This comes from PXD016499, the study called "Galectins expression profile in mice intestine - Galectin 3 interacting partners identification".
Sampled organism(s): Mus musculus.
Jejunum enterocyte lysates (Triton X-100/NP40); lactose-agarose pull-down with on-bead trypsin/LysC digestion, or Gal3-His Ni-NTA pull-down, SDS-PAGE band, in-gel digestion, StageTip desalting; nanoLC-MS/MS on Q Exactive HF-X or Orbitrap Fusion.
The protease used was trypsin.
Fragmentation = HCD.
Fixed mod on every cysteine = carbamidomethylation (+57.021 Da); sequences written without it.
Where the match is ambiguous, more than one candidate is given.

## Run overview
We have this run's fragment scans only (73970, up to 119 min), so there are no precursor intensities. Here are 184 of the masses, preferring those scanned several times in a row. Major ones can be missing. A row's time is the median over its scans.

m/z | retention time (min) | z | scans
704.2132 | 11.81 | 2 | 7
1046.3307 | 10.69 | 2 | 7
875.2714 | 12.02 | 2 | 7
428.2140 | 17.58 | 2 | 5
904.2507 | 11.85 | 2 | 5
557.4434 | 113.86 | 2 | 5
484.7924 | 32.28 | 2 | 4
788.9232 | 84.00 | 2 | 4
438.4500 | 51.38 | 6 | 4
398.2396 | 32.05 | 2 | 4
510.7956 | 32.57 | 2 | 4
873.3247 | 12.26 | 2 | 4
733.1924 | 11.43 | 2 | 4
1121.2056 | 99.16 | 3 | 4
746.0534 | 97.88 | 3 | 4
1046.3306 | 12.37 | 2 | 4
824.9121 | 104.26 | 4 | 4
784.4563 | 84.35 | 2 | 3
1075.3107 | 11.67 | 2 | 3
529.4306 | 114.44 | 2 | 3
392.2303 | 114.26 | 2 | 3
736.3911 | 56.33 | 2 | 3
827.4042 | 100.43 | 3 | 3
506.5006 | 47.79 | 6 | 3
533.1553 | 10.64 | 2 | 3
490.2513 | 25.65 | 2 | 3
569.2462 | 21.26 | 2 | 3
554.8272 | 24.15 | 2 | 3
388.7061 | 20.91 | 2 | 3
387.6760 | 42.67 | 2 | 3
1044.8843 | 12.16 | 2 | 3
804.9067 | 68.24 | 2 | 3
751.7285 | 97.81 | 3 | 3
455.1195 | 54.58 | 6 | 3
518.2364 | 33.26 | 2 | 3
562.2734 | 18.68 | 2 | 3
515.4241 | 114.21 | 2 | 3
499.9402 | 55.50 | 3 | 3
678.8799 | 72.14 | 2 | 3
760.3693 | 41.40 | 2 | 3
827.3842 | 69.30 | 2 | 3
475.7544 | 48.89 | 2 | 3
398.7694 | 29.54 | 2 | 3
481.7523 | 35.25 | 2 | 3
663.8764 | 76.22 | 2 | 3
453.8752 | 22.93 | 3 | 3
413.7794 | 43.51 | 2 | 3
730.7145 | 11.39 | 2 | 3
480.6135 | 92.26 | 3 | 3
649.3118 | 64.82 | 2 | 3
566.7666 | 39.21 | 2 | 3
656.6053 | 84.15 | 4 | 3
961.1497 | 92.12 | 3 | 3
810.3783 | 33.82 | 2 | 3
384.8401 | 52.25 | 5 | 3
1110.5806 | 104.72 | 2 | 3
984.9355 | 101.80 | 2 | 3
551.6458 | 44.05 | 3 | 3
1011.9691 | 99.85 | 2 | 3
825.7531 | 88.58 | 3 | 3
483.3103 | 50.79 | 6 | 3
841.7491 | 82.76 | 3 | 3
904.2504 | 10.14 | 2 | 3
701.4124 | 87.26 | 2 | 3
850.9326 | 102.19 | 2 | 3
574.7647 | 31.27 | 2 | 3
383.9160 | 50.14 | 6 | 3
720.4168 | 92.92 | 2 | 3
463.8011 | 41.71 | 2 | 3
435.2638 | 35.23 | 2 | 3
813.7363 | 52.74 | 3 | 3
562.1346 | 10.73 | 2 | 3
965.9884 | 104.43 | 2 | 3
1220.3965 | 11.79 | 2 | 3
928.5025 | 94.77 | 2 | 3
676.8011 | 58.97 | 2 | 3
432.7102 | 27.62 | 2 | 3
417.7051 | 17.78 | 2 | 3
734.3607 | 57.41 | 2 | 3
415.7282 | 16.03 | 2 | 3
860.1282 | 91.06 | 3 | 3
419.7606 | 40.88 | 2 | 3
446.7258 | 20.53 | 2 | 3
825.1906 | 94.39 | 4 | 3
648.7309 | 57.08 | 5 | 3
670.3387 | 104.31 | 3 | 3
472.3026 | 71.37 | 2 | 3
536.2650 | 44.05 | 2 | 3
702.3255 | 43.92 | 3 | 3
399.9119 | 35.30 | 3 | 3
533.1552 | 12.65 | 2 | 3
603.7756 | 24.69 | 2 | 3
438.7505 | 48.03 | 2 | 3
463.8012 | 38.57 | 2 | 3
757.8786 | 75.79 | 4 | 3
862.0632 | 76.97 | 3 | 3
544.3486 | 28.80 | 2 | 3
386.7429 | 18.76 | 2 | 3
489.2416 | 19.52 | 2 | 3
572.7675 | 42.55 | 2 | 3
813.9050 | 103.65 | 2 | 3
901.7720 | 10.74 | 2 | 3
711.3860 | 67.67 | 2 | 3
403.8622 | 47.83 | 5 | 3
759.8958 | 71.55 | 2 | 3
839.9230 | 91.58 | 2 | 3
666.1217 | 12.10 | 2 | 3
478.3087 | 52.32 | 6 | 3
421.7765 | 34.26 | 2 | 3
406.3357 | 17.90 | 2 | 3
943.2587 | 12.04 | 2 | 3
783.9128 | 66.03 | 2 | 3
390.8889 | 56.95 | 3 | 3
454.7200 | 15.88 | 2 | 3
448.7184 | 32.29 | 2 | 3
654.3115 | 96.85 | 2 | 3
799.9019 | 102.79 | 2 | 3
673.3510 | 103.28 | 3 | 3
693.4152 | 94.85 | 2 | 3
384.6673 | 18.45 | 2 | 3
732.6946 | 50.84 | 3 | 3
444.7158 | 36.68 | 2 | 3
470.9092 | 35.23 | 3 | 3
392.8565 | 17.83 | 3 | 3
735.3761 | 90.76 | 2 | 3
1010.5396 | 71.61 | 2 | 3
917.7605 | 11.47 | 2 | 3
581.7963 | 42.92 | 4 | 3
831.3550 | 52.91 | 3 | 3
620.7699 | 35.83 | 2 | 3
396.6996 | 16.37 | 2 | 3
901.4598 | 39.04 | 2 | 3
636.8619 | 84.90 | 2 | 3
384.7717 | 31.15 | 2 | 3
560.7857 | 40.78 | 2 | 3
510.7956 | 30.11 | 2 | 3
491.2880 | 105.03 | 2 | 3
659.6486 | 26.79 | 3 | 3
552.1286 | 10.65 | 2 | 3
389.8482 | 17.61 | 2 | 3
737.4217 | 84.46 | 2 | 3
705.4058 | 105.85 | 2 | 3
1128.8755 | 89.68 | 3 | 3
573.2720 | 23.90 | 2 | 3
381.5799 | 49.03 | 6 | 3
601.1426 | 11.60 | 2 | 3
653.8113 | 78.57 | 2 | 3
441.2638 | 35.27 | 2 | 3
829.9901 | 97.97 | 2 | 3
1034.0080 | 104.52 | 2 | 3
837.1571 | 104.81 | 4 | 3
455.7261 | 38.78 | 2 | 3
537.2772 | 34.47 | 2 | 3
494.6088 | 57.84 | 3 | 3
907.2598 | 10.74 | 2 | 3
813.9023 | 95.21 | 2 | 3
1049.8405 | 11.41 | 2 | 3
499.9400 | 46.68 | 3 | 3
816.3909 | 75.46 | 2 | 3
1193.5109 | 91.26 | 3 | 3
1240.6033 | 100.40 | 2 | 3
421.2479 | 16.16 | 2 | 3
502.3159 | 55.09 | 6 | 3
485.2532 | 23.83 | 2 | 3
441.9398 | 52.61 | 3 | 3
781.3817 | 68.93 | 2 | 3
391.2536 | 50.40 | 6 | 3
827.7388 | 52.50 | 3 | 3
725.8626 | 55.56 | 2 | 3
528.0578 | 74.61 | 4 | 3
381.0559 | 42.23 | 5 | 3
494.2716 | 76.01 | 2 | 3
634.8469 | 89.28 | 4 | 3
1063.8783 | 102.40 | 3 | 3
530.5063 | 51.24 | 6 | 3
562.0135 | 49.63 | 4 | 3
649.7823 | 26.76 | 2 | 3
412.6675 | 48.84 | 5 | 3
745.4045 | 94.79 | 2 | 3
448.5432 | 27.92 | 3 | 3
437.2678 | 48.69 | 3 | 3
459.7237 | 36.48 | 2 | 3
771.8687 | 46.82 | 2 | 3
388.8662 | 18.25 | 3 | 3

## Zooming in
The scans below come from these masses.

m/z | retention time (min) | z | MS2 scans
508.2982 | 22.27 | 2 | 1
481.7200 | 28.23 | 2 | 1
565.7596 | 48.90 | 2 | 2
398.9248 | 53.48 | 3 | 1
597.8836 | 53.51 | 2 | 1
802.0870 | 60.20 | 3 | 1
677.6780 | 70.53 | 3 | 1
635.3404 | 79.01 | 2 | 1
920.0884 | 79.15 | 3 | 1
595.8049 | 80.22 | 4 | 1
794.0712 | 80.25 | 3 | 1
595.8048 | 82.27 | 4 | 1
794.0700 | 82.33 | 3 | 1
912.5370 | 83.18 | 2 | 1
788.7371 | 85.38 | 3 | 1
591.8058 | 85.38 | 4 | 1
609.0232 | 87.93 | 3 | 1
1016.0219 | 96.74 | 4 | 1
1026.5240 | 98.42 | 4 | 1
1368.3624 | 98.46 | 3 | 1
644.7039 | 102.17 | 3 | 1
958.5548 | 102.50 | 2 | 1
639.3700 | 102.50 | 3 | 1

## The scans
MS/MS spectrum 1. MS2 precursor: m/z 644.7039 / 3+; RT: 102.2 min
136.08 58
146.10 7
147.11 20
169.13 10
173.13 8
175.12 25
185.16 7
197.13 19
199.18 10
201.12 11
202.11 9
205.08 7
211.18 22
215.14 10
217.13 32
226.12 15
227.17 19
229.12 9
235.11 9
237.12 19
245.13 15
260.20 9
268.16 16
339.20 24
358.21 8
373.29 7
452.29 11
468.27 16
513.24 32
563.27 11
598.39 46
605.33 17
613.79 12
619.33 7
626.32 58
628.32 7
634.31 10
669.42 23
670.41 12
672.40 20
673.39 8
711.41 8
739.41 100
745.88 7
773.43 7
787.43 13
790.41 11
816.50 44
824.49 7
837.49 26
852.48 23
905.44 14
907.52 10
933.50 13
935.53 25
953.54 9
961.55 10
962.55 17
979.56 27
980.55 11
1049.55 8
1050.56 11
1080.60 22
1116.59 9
Sequence: (ac)-RAGADIIITYFAPQLLK
Chance of being right: 70%
Not ruled out: -
Peak assignments: {"imm(Y)": 136.08, "y1": 147.11, "internal IT-H2O": 197.13, "internal II-CO": 199.18, "internal DI-CO": 201.12, "internal IT": 215.14, "internal PQ": 226.12, "internal II": 227.17, "internal DI": 229.12, "y2": 260.20, "internal PQL": 339.20, "y3": 373.29, "internal PQLL": 452.29, "b9-H2O 2+": 468.27, "b5": 513.24, "y5": 598.39, "b6": 626.32, "y6": 669.42, "a7": 711.41, "b7": 739.41, "y7": 816.50, "a8": 824.49, "b8": 852.48, "b9-H2O": 935.53, "b9": 953.54, "y8": 979.56, "y9": 1080.60, "b10": 1116.59}

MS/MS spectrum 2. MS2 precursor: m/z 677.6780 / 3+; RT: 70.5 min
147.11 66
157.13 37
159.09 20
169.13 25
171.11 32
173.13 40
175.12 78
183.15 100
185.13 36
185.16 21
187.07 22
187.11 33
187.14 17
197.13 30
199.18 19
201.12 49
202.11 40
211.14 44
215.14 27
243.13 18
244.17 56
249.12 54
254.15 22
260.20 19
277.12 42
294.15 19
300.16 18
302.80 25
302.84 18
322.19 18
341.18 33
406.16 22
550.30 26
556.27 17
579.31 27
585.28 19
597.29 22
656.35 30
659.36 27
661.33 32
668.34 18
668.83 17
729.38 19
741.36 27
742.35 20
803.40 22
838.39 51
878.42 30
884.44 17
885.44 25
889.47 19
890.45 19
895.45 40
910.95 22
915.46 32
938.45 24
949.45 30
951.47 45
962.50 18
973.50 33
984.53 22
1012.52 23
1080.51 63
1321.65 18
Sequence: PLGEEALSSVVAHSAFAAM(ox)K
Chance of being right: 90%
Not ruled out: -
Peak assignments: {"y1": 147.11, "a2": 183.15, "b2": 211.14, "y2-NH3": 277.12, "y2": 294.15, "internal LGE": 300.16, "b6": 597.29, "parent-CH4SO 3+": 656.35, "y13 2+": 661.33, "y7": 741.36, "y8": 878.42, "b9": 884.44, "y18 2+": 910.95, "y9": 949.45, "y13": 1321.65}

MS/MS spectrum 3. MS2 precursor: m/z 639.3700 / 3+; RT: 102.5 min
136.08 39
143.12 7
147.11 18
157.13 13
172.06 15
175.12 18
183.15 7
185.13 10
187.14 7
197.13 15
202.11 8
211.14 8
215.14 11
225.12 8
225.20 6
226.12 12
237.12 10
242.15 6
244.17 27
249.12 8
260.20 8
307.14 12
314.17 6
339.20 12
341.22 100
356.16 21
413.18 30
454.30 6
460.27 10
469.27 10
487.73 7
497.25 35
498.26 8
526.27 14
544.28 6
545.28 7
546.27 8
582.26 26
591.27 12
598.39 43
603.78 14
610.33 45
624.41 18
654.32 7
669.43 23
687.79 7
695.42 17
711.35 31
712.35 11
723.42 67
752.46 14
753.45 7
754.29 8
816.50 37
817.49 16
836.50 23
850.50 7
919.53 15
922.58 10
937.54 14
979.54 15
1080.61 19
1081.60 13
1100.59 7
Sequence: (+26)-RAGADIIITYFAPQLLK
Chance of being right: 75%
Not ruled out: -
Peak assignments: {"imm(Y)": 136.08, "y1": 147.11, "y3 2+": 187.14, "internal IT-H2O": 197.13, "internal IT": 215.14, "internal PQ": 226.12, "internal QL": 242.15, "b5 2+": 249.12, "y2": 260.20, "internal PQL": 339.20, "b9-H2O 2+": 460.27, "b9 2+": 469.27, "b5": 497.25, "y5": 598.39, "b6": 610.33, "y6": 669.43, "a7": 695.42, "b7": 723.42, "y7": 816.50, "b8": 836.50, "b9-H2O": 919.53, "b9": 937.54, "y8": 979.54, "y9": 1080.61, "b10": 1100.59}

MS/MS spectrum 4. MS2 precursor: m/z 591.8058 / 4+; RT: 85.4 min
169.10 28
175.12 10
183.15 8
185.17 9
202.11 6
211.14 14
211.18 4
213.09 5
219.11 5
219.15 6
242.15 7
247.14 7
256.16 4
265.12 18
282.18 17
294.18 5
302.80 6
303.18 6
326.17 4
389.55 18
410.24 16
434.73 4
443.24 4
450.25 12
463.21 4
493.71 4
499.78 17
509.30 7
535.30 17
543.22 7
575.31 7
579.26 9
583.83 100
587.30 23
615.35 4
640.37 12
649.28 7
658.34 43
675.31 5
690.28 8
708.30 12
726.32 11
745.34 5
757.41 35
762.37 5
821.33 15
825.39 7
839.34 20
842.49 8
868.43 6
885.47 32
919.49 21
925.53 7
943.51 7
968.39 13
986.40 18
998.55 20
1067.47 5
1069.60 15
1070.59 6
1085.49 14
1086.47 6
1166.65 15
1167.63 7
Sequence: EMKGDFMFVIPALQVAHFQR
Chance of being right: 99%
Not ruled out: -
Peak assignments: {"internal PA": 169.10, "y1": 175.12, "internal IP-CO": 183.15, "internal IP": 211.14, "internal FV-CO": 219.15, "internal LQ": 242.15, "internal FV": 247.14, "internal IPA": 282.18, "y2": 303.18, "y10 3+": 389.55, "internal PALQ": 410.24, "y7-NH3 2+": 434.73, "y7 2+": 443.24, "y3": 450.25, "b8 2+": 493.71, "y8 2+": 499.78, "internal PALQV": 509.30, "y9 2+": 535.30, "b5-H2O": 543.22, "y10-NH3 2+": 575.31, "y10 2+": 583.83, "y4": 587.30, "y11 2+": 640.37, "y5": 658.34, "b6": 708.30, "y6": 757.41, "b7-H2O": 821.33, "b7": 839.34, "y7-NH3": 868.43, "y7": 885.47, "b8": 986.40, "y8": 998.55, "b9-H2O": 1067.47, "b9": 1085.49, "y10": 1166.65}

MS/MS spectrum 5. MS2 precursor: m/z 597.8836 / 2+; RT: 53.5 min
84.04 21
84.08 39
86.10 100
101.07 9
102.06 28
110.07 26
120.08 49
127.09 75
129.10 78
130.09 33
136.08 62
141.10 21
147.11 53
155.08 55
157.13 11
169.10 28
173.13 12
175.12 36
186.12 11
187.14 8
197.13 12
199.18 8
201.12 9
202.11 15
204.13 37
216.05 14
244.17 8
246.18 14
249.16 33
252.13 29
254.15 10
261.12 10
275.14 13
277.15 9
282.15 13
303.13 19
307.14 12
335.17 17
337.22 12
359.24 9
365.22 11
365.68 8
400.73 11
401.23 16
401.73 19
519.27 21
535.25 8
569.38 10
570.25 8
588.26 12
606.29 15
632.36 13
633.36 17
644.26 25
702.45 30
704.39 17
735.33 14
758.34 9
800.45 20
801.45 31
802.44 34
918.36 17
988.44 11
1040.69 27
Sequence: GPPLKPVLFVK
Chance of being right: 99%
Not ruled out: -
Peak assignments: {"imm(K-NH3)": 84.08, "imm(L/I)": 86.10, "imm(F)": 120.08, "a2": 127.09, "y1-H2O": 129.10, "y1-NH3": 130.09, "y1": 147.11, "b2": 155.08, "y2": 246.18, "b3": 252.13, "y10 2+": 569.38, "y6": 702.45, "y9": 1040.69}

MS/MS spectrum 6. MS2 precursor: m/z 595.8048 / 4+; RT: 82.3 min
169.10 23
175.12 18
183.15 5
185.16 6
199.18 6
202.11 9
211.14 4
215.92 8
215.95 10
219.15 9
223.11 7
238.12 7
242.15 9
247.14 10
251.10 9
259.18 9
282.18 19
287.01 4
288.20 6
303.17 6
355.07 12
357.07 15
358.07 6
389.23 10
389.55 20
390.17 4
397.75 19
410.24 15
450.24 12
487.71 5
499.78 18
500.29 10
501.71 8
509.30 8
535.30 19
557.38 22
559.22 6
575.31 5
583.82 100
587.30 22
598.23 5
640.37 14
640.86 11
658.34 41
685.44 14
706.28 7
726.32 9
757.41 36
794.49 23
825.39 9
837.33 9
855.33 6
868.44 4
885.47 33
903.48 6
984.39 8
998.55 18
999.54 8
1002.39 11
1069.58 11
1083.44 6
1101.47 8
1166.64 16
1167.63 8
Against scan 4, the neutral mass is about 16.00 Da heavier. Recurring here: scan 4's y7, y8, y8 2+, y9 2+, y10, y10 2+, y10 3+ and y11 2+. Moved by the same mass, divided by the ion's charge: that scan's b7 to 855.33, b8 to 1002.39, b8 2+ to 501.71, b9 to 1101.47.
Sequence: EM(ox)KGDFMFVIPALQVAHFQR
Chance of being right: 98%
Not ruled out: -
Peak assignments: {"internal PA": 169.10, "y1": 175.12, "internal IP-CO": 183.15, "internal IP": 211.14, "internal FV-CO": 219.15, "internal LQ": 242.15, "internal FV": 247.14, "internal IPA": 282.18, "y2": 303.17, "y10 3+": 389.55, "internal PALQ": 410.24, "y3": 450.24, "y8 2+": 499.78, "b8 2+": 501.71, "internal PALQV": 509.30, "y9 2+": 535.30, "b5-H2O": 559.22, "y10-NH3 2+": 575.31, "y10 2+": 583.82, "y4": 587.30, "y11 2+": 640.37, "y5": 658.34, "b6-H2O": 706.28, "y6": 757.41, "b7-H2O": 837.33, "b7": 855.33, "y7-NH3": 868.44, "y7": 885.47, "b8-H2O": 984.39, "y8": 998.55, "b8": 1002.39, "y9": 1069.58, "b9-H2O": 1083.44, "b9": 1101.47, "y10": 1166.64}

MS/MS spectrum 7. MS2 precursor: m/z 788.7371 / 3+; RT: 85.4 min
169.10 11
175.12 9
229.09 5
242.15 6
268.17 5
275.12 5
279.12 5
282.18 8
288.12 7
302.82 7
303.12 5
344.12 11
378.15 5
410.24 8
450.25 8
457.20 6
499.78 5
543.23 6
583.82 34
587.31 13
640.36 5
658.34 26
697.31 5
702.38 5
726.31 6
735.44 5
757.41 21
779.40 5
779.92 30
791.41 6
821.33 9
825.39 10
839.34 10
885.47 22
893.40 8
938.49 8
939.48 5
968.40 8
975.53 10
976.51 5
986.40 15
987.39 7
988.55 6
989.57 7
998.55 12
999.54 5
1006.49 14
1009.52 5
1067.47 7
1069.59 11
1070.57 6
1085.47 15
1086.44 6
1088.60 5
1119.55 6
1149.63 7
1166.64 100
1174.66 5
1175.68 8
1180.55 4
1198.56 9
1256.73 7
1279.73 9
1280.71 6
The same neutral mass as scan 4, in a different charge state and at about the same time. Recurring here: scan 4's y5, y6, y7, y8, y8 2+, y10, y10 2+ and y11 2+.
Sequence: EMKGDFMFVIPALQVAHFQR
Chance of being right: 99%
Not ruled out: -
Peak assignments: {"internal PA": 169.10, "y1": 175.12, "internal LQ": 242.15, "internal FM": 279.12, "internal IPA": 282.18, "internal PALQ": 410.24, "y3": 450.25, "y8 2+": 499.78, "b5-H2O": 543.23, "y10 2+": 583.82, "y4": 587.31, "y11 2+": 640.36, "y5": 658.34, "y6": 757.41, "b7-H2O": 821.33, "b7": 839.34, "y7": 885.47, "b8-H2O": 968.40, "b8": 986.40, "y8": 998.55, "b9-H2O": 1067.47, "y9": 1069.59, "b9": 1085.47, "y10-NH3": 1149.63, "y10": 1166.64, "b10-H2O": 1180.55, "b10": 1198.56, "y11": 1279.73}

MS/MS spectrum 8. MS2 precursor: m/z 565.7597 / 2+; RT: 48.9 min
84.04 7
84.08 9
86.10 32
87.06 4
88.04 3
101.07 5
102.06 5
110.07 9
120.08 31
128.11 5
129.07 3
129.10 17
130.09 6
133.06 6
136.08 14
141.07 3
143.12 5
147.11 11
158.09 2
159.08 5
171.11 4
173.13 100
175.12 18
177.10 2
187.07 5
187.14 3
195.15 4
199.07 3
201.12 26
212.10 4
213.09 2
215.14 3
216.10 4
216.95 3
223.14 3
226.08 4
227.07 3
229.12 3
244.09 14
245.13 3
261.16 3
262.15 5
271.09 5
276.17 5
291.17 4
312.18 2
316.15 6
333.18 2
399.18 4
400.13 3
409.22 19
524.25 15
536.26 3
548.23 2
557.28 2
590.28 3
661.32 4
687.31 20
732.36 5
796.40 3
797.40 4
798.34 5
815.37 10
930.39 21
Sequence: SLDQYDFSR
Chance of being right: 99%
Not ruled out: -
Peak assignments: {"imm(Q-NH3)": 84.04, "imm(L/I)": 86.10, "imm(D)": 88.04, "imm(Q)": 101.07, "imm(F)": 120.08, "imm(Y)": 136.08, "y1-NH3": 158.09, "a2": 173.13, "y1": 175.12, "b2": 201.12, "internal DQ-CO": 216.10, "internal LD": 229.12, "internal DQ": 244.09, "y2-NH3": 245.13, "y2": 262.15, "b3": 316.15, "y6-H2O 2+": 399.18, "y3": 409.22, "y4": 524.25, "y5": 687.31, "y6-NH3": 798.34, "y6": 815.37, "y7": 930.39}

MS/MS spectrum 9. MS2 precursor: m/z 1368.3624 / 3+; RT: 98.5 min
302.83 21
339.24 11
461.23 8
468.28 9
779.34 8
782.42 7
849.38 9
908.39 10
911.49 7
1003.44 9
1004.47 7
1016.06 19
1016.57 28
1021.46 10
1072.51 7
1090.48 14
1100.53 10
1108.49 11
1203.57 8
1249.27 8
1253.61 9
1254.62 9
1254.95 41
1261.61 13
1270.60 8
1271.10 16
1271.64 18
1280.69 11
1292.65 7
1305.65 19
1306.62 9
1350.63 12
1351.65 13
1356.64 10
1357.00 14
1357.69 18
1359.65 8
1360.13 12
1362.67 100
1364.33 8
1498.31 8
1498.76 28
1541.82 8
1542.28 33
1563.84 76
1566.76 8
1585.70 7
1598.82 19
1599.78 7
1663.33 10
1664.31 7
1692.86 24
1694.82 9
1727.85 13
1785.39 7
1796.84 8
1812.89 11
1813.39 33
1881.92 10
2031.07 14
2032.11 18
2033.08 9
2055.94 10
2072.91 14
Sequence: (ac)-WLHGNEELSPESYLVFEPLKEPGEGATTYLVTSVLR
Chance of being right: 30%
Not ruled out: -
Peak assignments: {"internal PLK": 339.24, "b3-H2O": 461.23, "b6": 779.34, "y15 2+": 782.42, "b14 2+": 849.38, "b7": 908.39, "b8-H2O": 1003.44, "b8-NH3": 1004.47, "y19 2+": 1016.06, "y19 2+ M+1": 1016.57, "b8": 1021.46, "b9-H2O": 1090.48, "b9": 1108.49, "y34 3+": 1254.62, "b21-H2O 2+": 1261.61, "b21 2+": 1270.60, "b21 2+ M+1": 1271.10, "y12": 1280.69, "parent-NH3 3+": 1362.67, "y27 2+": 1498.31, "y28 2+": 1541.82, "y15": 1563.84, "y16": 1692.86, "b15": 1796.84, "y33 2+": 1812.89, "y33 2+ M+1": 1813.39, "y19": 2031.07, "b17-NH3": 2055.94, "b17": 2072.91}

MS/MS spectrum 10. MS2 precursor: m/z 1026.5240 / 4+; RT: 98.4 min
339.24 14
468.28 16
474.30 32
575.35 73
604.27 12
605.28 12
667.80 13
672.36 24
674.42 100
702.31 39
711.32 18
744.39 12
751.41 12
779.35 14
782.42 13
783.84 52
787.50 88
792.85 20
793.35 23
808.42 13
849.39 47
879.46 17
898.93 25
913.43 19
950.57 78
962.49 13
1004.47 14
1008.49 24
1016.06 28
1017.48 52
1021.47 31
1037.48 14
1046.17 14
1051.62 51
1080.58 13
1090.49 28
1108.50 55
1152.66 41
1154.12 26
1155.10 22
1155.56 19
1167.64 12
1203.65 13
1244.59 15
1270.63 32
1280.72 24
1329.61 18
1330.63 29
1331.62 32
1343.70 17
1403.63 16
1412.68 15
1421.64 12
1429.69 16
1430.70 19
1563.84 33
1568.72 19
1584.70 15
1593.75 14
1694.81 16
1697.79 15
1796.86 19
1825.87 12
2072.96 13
Sequence: no peptide assigned

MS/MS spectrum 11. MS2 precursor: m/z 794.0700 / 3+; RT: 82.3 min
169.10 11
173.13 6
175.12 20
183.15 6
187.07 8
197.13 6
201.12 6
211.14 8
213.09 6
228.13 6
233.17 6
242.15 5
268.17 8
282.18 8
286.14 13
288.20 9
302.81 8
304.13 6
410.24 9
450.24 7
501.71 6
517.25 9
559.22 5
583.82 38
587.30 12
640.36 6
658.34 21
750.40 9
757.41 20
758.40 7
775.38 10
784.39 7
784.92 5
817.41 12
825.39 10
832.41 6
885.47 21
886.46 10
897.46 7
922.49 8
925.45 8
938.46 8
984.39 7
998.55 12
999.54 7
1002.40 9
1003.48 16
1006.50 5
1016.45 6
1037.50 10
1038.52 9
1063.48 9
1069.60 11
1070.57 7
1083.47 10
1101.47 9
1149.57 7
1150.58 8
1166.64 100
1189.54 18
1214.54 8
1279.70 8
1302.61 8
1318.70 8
Same neutral mass as scan 6, at another charge and at about the same time. The peaks in common include that scan's y5, y6, y7, y8, y9, y10, y10 2+ and y11 2+.
Sequence: EM(ox)KGDFMFVIPALQVAHFQR
Chance of being right: 85%
Not ruled out: EMKGDFM(ox)FVIPALQVAHFQR (15%)
Same sequence; the site is what is uncertain.
Peak assignments, taking the likeliest candidate: {"internal PA": 169.10, "y1": 175.12, "internal IP-CO": 183.15, "internal IP": 211.14, "b2-CH4SO": 213.09, "internal QV": 228.13, "internal LQ": 242.15, "internal IPA": 282.18, "internal PALQ": 410.24, "y3": 450.24, "b8 2+": 501.71, "b5-H2O": 559.22, "y10 2+": 583.82, "y4": 587.30, "y11 2+": 640.36, "y5": 658.34, "y6": 757.41, "y7": 885.47, "b16 2+": 897.46, "b8-H2O": 984.39, "y8": 998.55, "b8": 1002.40, "y9": 1069.60, "b9-H2O": 1083.47, "b9": 1101.47, "y10": 1166.64, "b10": 1214.54}

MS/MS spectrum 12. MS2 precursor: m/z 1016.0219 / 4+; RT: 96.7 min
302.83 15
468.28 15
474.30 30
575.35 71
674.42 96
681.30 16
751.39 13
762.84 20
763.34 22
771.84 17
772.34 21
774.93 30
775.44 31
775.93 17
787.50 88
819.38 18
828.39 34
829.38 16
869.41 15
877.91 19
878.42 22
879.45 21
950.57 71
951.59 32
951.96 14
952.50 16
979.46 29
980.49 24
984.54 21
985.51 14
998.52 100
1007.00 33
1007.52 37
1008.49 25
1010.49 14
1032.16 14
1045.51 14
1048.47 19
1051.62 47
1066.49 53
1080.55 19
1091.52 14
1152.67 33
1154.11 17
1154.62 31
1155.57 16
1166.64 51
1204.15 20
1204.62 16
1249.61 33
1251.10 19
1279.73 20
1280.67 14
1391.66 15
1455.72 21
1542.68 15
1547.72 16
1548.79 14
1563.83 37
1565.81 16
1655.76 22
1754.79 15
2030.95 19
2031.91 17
Sequence: WLHGNEELSPESYLVFEPLKEPGEGATTYLVTSVLR
Chance of being right: 90%
Not ruled out: -
Peak assignments: {"internal EPLK": 468.28, "y4": 474.30, "y5": 575.35, "y6": 674.42, "b12-H2O 2+": 681.30, "b13-H2O 2+": 762.84, "b13-NH3 2+": 763.34, "b13 2+": 771.84, "b13 2+ M+1": 772.34, "y7": 787.50, "b14-H2O 2+": 819.38, "b14 2+": 828.39, "b15-NH3 2+": 869.41, "b15 2+": 877.91, "b15 2+ M+1": 878.42, "y8": 950.57, "b8": 979.46, "b9-H2O": 1048.47, "y9": 1051.62, "b9": 1066.49, "y10": 1152.67, "y21 2+": 1154.11, "b21 2+": 1249.61, "b13": 1542.68, "b28-NH3 2+": 1547.72, "y15": 1563.83, "b14": 1655.76, "b17": 2030.95}

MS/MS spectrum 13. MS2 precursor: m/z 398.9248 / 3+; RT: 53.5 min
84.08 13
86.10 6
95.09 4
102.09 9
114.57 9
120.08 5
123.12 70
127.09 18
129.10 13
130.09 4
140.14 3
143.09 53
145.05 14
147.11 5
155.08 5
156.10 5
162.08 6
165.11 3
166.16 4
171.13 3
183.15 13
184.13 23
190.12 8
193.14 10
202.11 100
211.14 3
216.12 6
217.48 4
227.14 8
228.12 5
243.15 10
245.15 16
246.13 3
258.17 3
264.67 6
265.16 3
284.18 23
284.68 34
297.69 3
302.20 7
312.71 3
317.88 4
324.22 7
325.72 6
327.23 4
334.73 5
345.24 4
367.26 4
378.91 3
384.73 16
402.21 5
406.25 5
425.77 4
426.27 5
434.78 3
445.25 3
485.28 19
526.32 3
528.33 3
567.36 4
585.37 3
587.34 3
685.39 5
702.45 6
The same neutral mass as scan 5, in a different charge state and at about the same time. The peaks in common include scan 5's b2, y1 and y6.
Sequence: GPPLKPVLFVK
Chance of being right: 90%
Not ruled out: -
Peak assignments: {"imm(K-NH3)": 84.08, "imm(L/I)": 86.10, "imm(F)": 120.08, "a2": 127.09, "y1-H2O": 129.10, "y1-NH3": 130.09, "y1": 147.11, "b2": 155.08, "y6": 702.45}

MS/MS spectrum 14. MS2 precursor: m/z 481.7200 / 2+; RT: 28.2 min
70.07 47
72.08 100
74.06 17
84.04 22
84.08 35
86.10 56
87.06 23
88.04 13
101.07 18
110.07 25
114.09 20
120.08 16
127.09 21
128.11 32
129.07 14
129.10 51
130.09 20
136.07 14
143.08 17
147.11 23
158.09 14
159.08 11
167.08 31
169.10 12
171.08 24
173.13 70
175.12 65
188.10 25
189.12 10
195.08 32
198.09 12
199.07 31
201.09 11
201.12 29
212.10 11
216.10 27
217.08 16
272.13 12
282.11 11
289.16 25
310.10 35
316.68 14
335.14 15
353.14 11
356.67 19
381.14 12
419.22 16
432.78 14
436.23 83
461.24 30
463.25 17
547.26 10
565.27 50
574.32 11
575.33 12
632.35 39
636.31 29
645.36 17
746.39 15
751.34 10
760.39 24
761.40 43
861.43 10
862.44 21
Sequence: (+26)-QGDAEFNR
Chance of being right: 45%
Not ruled out: -
Peak assignments: {"imm(E-H2O)": 84.04, "imm(N)": 87.06, "imm(D)": 88.04, "imm(Q)": 101.07, "imm(F)": 120.08, "a1": 127.09, "y1-NH3": 158.09, "y1": 175.12, "b2-NH3": 195.08, "b2": 212.10, "y2-NH3": 272.13, "y2": 289.16, "b3-NH3": 310.10, "b4-NH3": 381.14, "y3": 436.23, "y4-H2O": 547.26, "y4": 565.27, "y5": 636.31, "y6": 751.34}

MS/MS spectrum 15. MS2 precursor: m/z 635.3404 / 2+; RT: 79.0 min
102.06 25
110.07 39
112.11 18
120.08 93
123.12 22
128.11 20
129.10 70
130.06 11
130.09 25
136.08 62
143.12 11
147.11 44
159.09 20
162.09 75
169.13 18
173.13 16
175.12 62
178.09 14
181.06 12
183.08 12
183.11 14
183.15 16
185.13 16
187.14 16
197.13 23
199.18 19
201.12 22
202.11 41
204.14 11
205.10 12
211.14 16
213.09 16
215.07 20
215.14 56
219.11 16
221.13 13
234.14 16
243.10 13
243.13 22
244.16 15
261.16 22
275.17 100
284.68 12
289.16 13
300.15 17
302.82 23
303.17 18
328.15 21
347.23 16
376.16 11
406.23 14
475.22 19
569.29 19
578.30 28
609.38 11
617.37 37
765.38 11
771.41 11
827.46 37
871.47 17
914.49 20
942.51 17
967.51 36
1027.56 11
Sequence: (+26)-IYGDIIYTSAK
Chance of being right: 85%
Not ruled out: -
Peak assignments: {"a1": 112.11, "y1-H2O": 129.10, "y1-NH3": 130.09, "imm(Y)": 136.08, "y1": 147.11, "y2-NH3": 201.12, "a2": 275.17, "b2": 303.17, "y4": 406.23, "b4": 475.22, "y5": 569.29, "y9": 967.51}

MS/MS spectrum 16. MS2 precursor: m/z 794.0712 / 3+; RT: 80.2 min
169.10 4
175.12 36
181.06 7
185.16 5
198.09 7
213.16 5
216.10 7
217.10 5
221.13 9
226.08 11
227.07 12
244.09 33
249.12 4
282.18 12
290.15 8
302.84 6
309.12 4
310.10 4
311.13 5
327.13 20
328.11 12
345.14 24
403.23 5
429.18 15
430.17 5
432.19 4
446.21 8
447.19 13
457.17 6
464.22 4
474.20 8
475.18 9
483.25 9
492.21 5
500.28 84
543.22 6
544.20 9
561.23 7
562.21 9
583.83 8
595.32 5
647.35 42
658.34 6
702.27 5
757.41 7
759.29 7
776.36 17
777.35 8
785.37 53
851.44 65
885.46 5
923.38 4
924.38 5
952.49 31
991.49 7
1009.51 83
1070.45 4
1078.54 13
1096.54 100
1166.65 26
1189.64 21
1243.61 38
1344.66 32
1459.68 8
Same neutral mass as scan 6, at another charge, but 2 min earlier. A modification may sit on another residue here, which would move the fragments between the two sites. The peaks in common include scan 6's y1, y5, y6, y7, y10 and y10 2+.
Sequence: EMKGDFM(ox)FVIPALQVAHFQR
Chance of being right: 90%
Not ruled out: -
Peak assignments: {"y1": 175.12, "b4-NH3": 429.18, "b4": 446.21, "b5-H2O": 543.22, "b5-NH3": 544.20, "b5": 561.23, "y10 2+": 583.83, "y5": 658.34, "y6": 757.41, "y7": 885.46, "y10": 1166.65}

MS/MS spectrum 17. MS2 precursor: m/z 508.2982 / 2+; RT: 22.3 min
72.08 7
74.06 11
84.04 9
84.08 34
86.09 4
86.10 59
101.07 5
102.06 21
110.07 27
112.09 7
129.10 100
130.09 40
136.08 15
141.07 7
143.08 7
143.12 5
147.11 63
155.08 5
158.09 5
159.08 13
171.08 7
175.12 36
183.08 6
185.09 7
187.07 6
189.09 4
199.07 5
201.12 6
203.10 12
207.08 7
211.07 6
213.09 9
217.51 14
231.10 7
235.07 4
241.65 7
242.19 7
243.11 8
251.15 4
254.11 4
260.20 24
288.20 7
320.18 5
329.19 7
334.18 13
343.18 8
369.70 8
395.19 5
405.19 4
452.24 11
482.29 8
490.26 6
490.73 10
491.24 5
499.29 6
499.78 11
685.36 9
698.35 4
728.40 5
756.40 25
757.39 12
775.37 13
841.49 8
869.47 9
Sequence: RALENTAIK
Chance of being right: 85%
Not ruled out: -
Peak assignments: {"imm(T)": 74.06, "imm(E-H2O)": 84.04, "imm(K-NH3)": 84.08, "imm(L/I)": 86.10, "imm(E)": 102.06, "imm(R-NH3)": 112.09, "y1-H2O": 129.10, "y1-NH3": 130.09, "y1": 147.11, "y2-H2O": 242.19, "y2": 260.20, "b6-H2O 2+": 334.18, "b6 2+": 343.18, "b7-H2O 2+": 369.70, "parent-H2O 2+": 499.29, "parent-NH3 2+": 499.78, "b6": 685.36, "b7": 756.40, "y8-H2O": 841.49, "b8": 869.47}

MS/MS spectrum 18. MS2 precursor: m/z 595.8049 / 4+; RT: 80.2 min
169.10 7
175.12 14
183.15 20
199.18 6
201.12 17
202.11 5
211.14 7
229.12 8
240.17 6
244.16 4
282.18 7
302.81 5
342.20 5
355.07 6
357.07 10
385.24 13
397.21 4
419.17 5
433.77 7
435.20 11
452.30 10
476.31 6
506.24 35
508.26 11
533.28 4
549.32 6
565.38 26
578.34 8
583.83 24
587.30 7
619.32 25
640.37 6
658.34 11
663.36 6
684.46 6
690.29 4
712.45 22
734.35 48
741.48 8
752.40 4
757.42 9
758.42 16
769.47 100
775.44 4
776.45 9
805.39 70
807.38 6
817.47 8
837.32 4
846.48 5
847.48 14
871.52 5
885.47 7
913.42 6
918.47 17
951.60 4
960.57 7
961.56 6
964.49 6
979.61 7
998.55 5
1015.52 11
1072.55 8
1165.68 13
Same precursor as scan 6, but 2 min earlier. A modification may sit on another residue here, which would move the fragments between the two sites. Recurring here: scan 6's y1, y4, y5, y6, y7, y8, y10 2+ and y11 2+.
Sequence: EMKGDFM(ox)FVIPALQVAHFQR
Chance of being right: 85%
Not ruled out: -
Peak assignments: {"y1": 175.12, "b7-H2O 2+": 419.17, "y10 2+": 583.83, "y4": 587.30, "y11 2+": 640.37, "y5": 658.34, "b6-H2O": 690.29, "y6": 757.42, "b7-H2O": 837.32, "y7": 885.47, "y8": 998.55}
Likely interfering peptide: RPVVLFGPIADIAMER/3 at m/z 595.33, with y3 435.20, b4 452.30, y4 506.24, b5 565.38, y5 619.32, b6 712.45, y6 734.35, b7 769.47, y7 805.39, y8 918.47, b9 979.61, y9 1015.52, y10 1072.55, b11 1165.68

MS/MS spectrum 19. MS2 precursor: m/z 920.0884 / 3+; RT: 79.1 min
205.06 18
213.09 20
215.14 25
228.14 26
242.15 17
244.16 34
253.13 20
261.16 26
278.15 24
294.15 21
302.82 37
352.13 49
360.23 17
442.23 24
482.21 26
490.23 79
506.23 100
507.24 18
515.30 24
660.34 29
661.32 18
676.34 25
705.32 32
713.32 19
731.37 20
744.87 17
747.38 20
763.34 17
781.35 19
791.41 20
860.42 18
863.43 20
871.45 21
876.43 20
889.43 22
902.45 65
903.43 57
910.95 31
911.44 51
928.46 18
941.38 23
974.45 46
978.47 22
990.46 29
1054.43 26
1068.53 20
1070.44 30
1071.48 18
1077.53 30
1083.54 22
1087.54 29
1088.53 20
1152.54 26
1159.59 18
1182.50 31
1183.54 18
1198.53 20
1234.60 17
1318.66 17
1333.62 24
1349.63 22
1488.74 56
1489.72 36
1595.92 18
Sequence: DGTAHPAMCLQNLDM(ox)LNEAGLPDMK
Chance of being right: 85%
Not ruled out: -
Peak assignments: {"internal AGL": 242.15, "y2": 278.15, "b5": 482.21, "y4": 490.23, "y6": 660.34, "b13 2+": 705.32, "y7": 731.37, "y8": 860.42, "b9": 941.38, "y9": 974.45, "b10": 1054.43, "y10": 1087.54, "b11": 1182.50, "b22 2+": 1183.54, "y21-H2O 2+": 1198.53, "y11": 1234.60, "y12": 1349.63}

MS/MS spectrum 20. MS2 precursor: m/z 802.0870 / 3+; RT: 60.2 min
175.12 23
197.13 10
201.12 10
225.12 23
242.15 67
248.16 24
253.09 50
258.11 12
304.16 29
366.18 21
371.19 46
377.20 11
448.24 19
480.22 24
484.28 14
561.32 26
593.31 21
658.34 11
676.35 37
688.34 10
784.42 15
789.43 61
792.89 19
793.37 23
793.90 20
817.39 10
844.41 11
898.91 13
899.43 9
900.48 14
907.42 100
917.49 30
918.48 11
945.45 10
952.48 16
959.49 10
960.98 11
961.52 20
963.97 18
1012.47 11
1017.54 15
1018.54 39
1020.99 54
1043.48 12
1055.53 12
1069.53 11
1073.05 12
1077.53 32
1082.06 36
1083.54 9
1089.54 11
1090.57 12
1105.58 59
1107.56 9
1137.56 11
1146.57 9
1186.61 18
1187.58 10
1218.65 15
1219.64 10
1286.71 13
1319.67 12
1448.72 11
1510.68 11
Sequence: IQELQSEKETLSTQLDLAETK
Chance of being right: 99%
Not ruled out: -
Peak assignments: {"internal LS": 201.12, "b2-NH3": 225.12, "b2": 242.15, "y2": 248.16, "internal QE": 258.11, "b3": 371.19, "y3": 377.20, "y4": 448.24, "b4": 484.28, "y5": 561.32, "y6-H2O": 658.34, "y6": 676.35, "y7": 789.43, "y8": 917.49, "y17-NH3 2+": 952.48, "y18 2+": 1017.54, "y9": 1018.54, "y19-H2O 2+": 1073.05, "y19 2+": 1082.06, "y10": 1105.58, "b10": 1186.61, "y11": 1218.65}

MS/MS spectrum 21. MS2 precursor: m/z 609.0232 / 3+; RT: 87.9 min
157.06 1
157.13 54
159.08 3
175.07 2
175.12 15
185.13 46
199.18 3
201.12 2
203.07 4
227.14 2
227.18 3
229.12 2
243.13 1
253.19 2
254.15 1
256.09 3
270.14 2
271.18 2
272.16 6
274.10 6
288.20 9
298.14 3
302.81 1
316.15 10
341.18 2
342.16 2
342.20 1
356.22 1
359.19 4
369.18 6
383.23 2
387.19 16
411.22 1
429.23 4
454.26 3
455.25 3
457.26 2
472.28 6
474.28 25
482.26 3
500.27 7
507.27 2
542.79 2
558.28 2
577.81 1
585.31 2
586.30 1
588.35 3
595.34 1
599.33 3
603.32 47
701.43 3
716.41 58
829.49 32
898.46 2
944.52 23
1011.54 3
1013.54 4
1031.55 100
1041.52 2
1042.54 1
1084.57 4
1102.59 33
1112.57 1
Sequence: EIIRN(deam)DGVLLLQALTR
Chance of being right: 45%
Not ruled out: -
Peak assignments: {"y1": 175.12, "b2": 243.13, "b3": 356.22, "y5": 588.35, "y6": 701.43, "b8": 898.46, "b9": 1011.54}

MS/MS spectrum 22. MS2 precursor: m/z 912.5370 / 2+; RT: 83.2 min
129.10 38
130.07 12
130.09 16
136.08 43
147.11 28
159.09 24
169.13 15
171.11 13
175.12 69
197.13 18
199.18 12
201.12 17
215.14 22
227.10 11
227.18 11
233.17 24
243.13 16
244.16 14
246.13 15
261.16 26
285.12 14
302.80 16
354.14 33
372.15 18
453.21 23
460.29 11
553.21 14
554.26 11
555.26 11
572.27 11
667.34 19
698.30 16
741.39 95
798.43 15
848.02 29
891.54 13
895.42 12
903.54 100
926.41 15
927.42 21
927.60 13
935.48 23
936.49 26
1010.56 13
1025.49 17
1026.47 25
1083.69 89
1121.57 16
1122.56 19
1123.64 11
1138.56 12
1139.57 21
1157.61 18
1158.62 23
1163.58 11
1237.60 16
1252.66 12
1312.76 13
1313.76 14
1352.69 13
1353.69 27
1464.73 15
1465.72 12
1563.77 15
Sequence: EIIRNDGVLLLQALTR
Chance of being right: 99%
Not ruled out: -
Peak assignments: {"y1": 175.12, "a2": 215.14, "b2": 243.13, "y4": 460.29, "b6": 741.39, "y15 2+": 848.02, "parent-H2O 2+": 903.54, "y8": 927.60, "b9": 1010.56, "y10": 1083.69, "b10": 1123.64, "y12": 1312.76, "y12 M+1": 1313.76}

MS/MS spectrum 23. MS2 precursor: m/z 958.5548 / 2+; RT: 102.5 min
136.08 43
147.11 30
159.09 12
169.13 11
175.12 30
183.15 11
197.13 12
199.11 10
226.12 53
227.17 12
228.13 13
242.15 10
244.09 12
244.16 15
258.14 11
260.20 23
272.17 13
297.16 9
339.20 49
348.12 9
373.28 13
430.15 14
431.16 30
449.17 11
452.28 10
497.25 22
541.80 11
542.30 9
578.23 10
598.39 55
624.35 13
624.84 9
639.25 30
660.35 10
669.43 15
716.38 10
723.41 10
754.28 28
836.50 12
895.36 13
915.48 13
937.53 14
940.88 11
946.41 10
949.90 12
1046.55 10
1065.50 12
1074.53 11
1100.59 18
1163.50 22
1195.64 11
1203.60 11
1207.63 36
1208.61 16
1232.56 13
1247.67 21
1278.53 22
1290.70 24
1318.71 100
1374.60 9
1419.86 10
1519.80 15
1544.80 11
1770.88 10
Sequence: (+26)-RAGADIIITYFAPQLLK
Chance of being right: 70%
Not ruled out: -
Peak assignments: {"imm(Y)": 136.08, "y1": 147.11, "internal GAD": 244.09, "y2": 260.20, "internal APQ": 297.16, "internal PQL": 339.20, "y3": 373.28, "internal PQLL": 452.28, "b5": 497.25, "b10-H2O 2+": 541.80, "b10-NH3 2+": 542.30, "y5": 598.39, "b11 2+": 624.35, "y6": 669.43, "b7": 723.41, "b8": 836.50, "b9": 937.53, "b10": 1100.59, "b11": 1247.67, "b12": 1318.71, "y12": 1419.86}

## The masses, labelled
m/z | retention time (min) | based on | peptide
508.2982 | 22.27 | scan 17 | RALENTAIK
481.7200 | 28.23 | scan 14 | (+26)-QGDAEFNR (only a guess)
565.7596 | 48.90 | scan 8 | SLDQYDFSR
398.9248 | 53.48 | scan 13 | GPPLKPVLFVK
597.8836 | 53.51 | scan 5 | GPPLKPVLFVK
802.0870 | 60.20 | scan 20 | IQELQSEKETLSTQLDLAETK
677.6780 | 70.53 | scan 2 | PLGEEALSSVVAHSAFAAM(ox)K
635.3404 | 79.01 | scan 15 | (+26)-IYGDIIYTSAK
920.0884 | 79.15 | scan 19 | DGTAHPAMCLQNLDM(ox)LNEAGLPDMK
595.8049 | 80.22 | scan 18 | EMKGDFM(ox)FVIPALQVAHFQR
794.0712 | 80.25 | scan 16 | EMKGDFM(ox)FVIPALQVAHFQR
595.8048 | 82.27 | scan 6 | EM(ox)KGDFMFVIPALQVAHFQR
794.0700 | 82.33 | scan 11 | EM(ox)KGDFMFVIPALQVAHFQR (site uncertain)
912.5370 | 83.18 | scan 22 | EIIRNDGVLLLQALTR
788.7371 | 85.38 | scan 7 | EMKGDFMFVIPALQVAHFQR
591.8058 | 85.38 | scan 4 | EMKGDFMFVIPALQVAHFQR
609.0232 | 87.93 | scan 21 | EIIRN(deam)DGVLLLQALTR (only a guess)
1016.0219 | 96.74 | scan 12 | WLHGNEELSPESYLVFEPLKEPGEGATTYLVTSVLR
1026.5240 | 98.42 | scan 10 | unknown
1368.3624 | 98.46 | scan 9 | (ac)-WLHGNEELSPESYLVFEPLKEPGEGATTYLVTSVLR (only a guess)
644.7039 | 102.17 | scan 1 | (ac)-RAGADIIITYFAPQLLK (uncertain)
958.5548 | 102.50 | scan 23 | (+26)-RAGADIIITYFAPQLLK (uncertain)
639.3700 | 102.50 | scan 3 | (+26)-RAGADIIITYFAPQLLK (uncertain)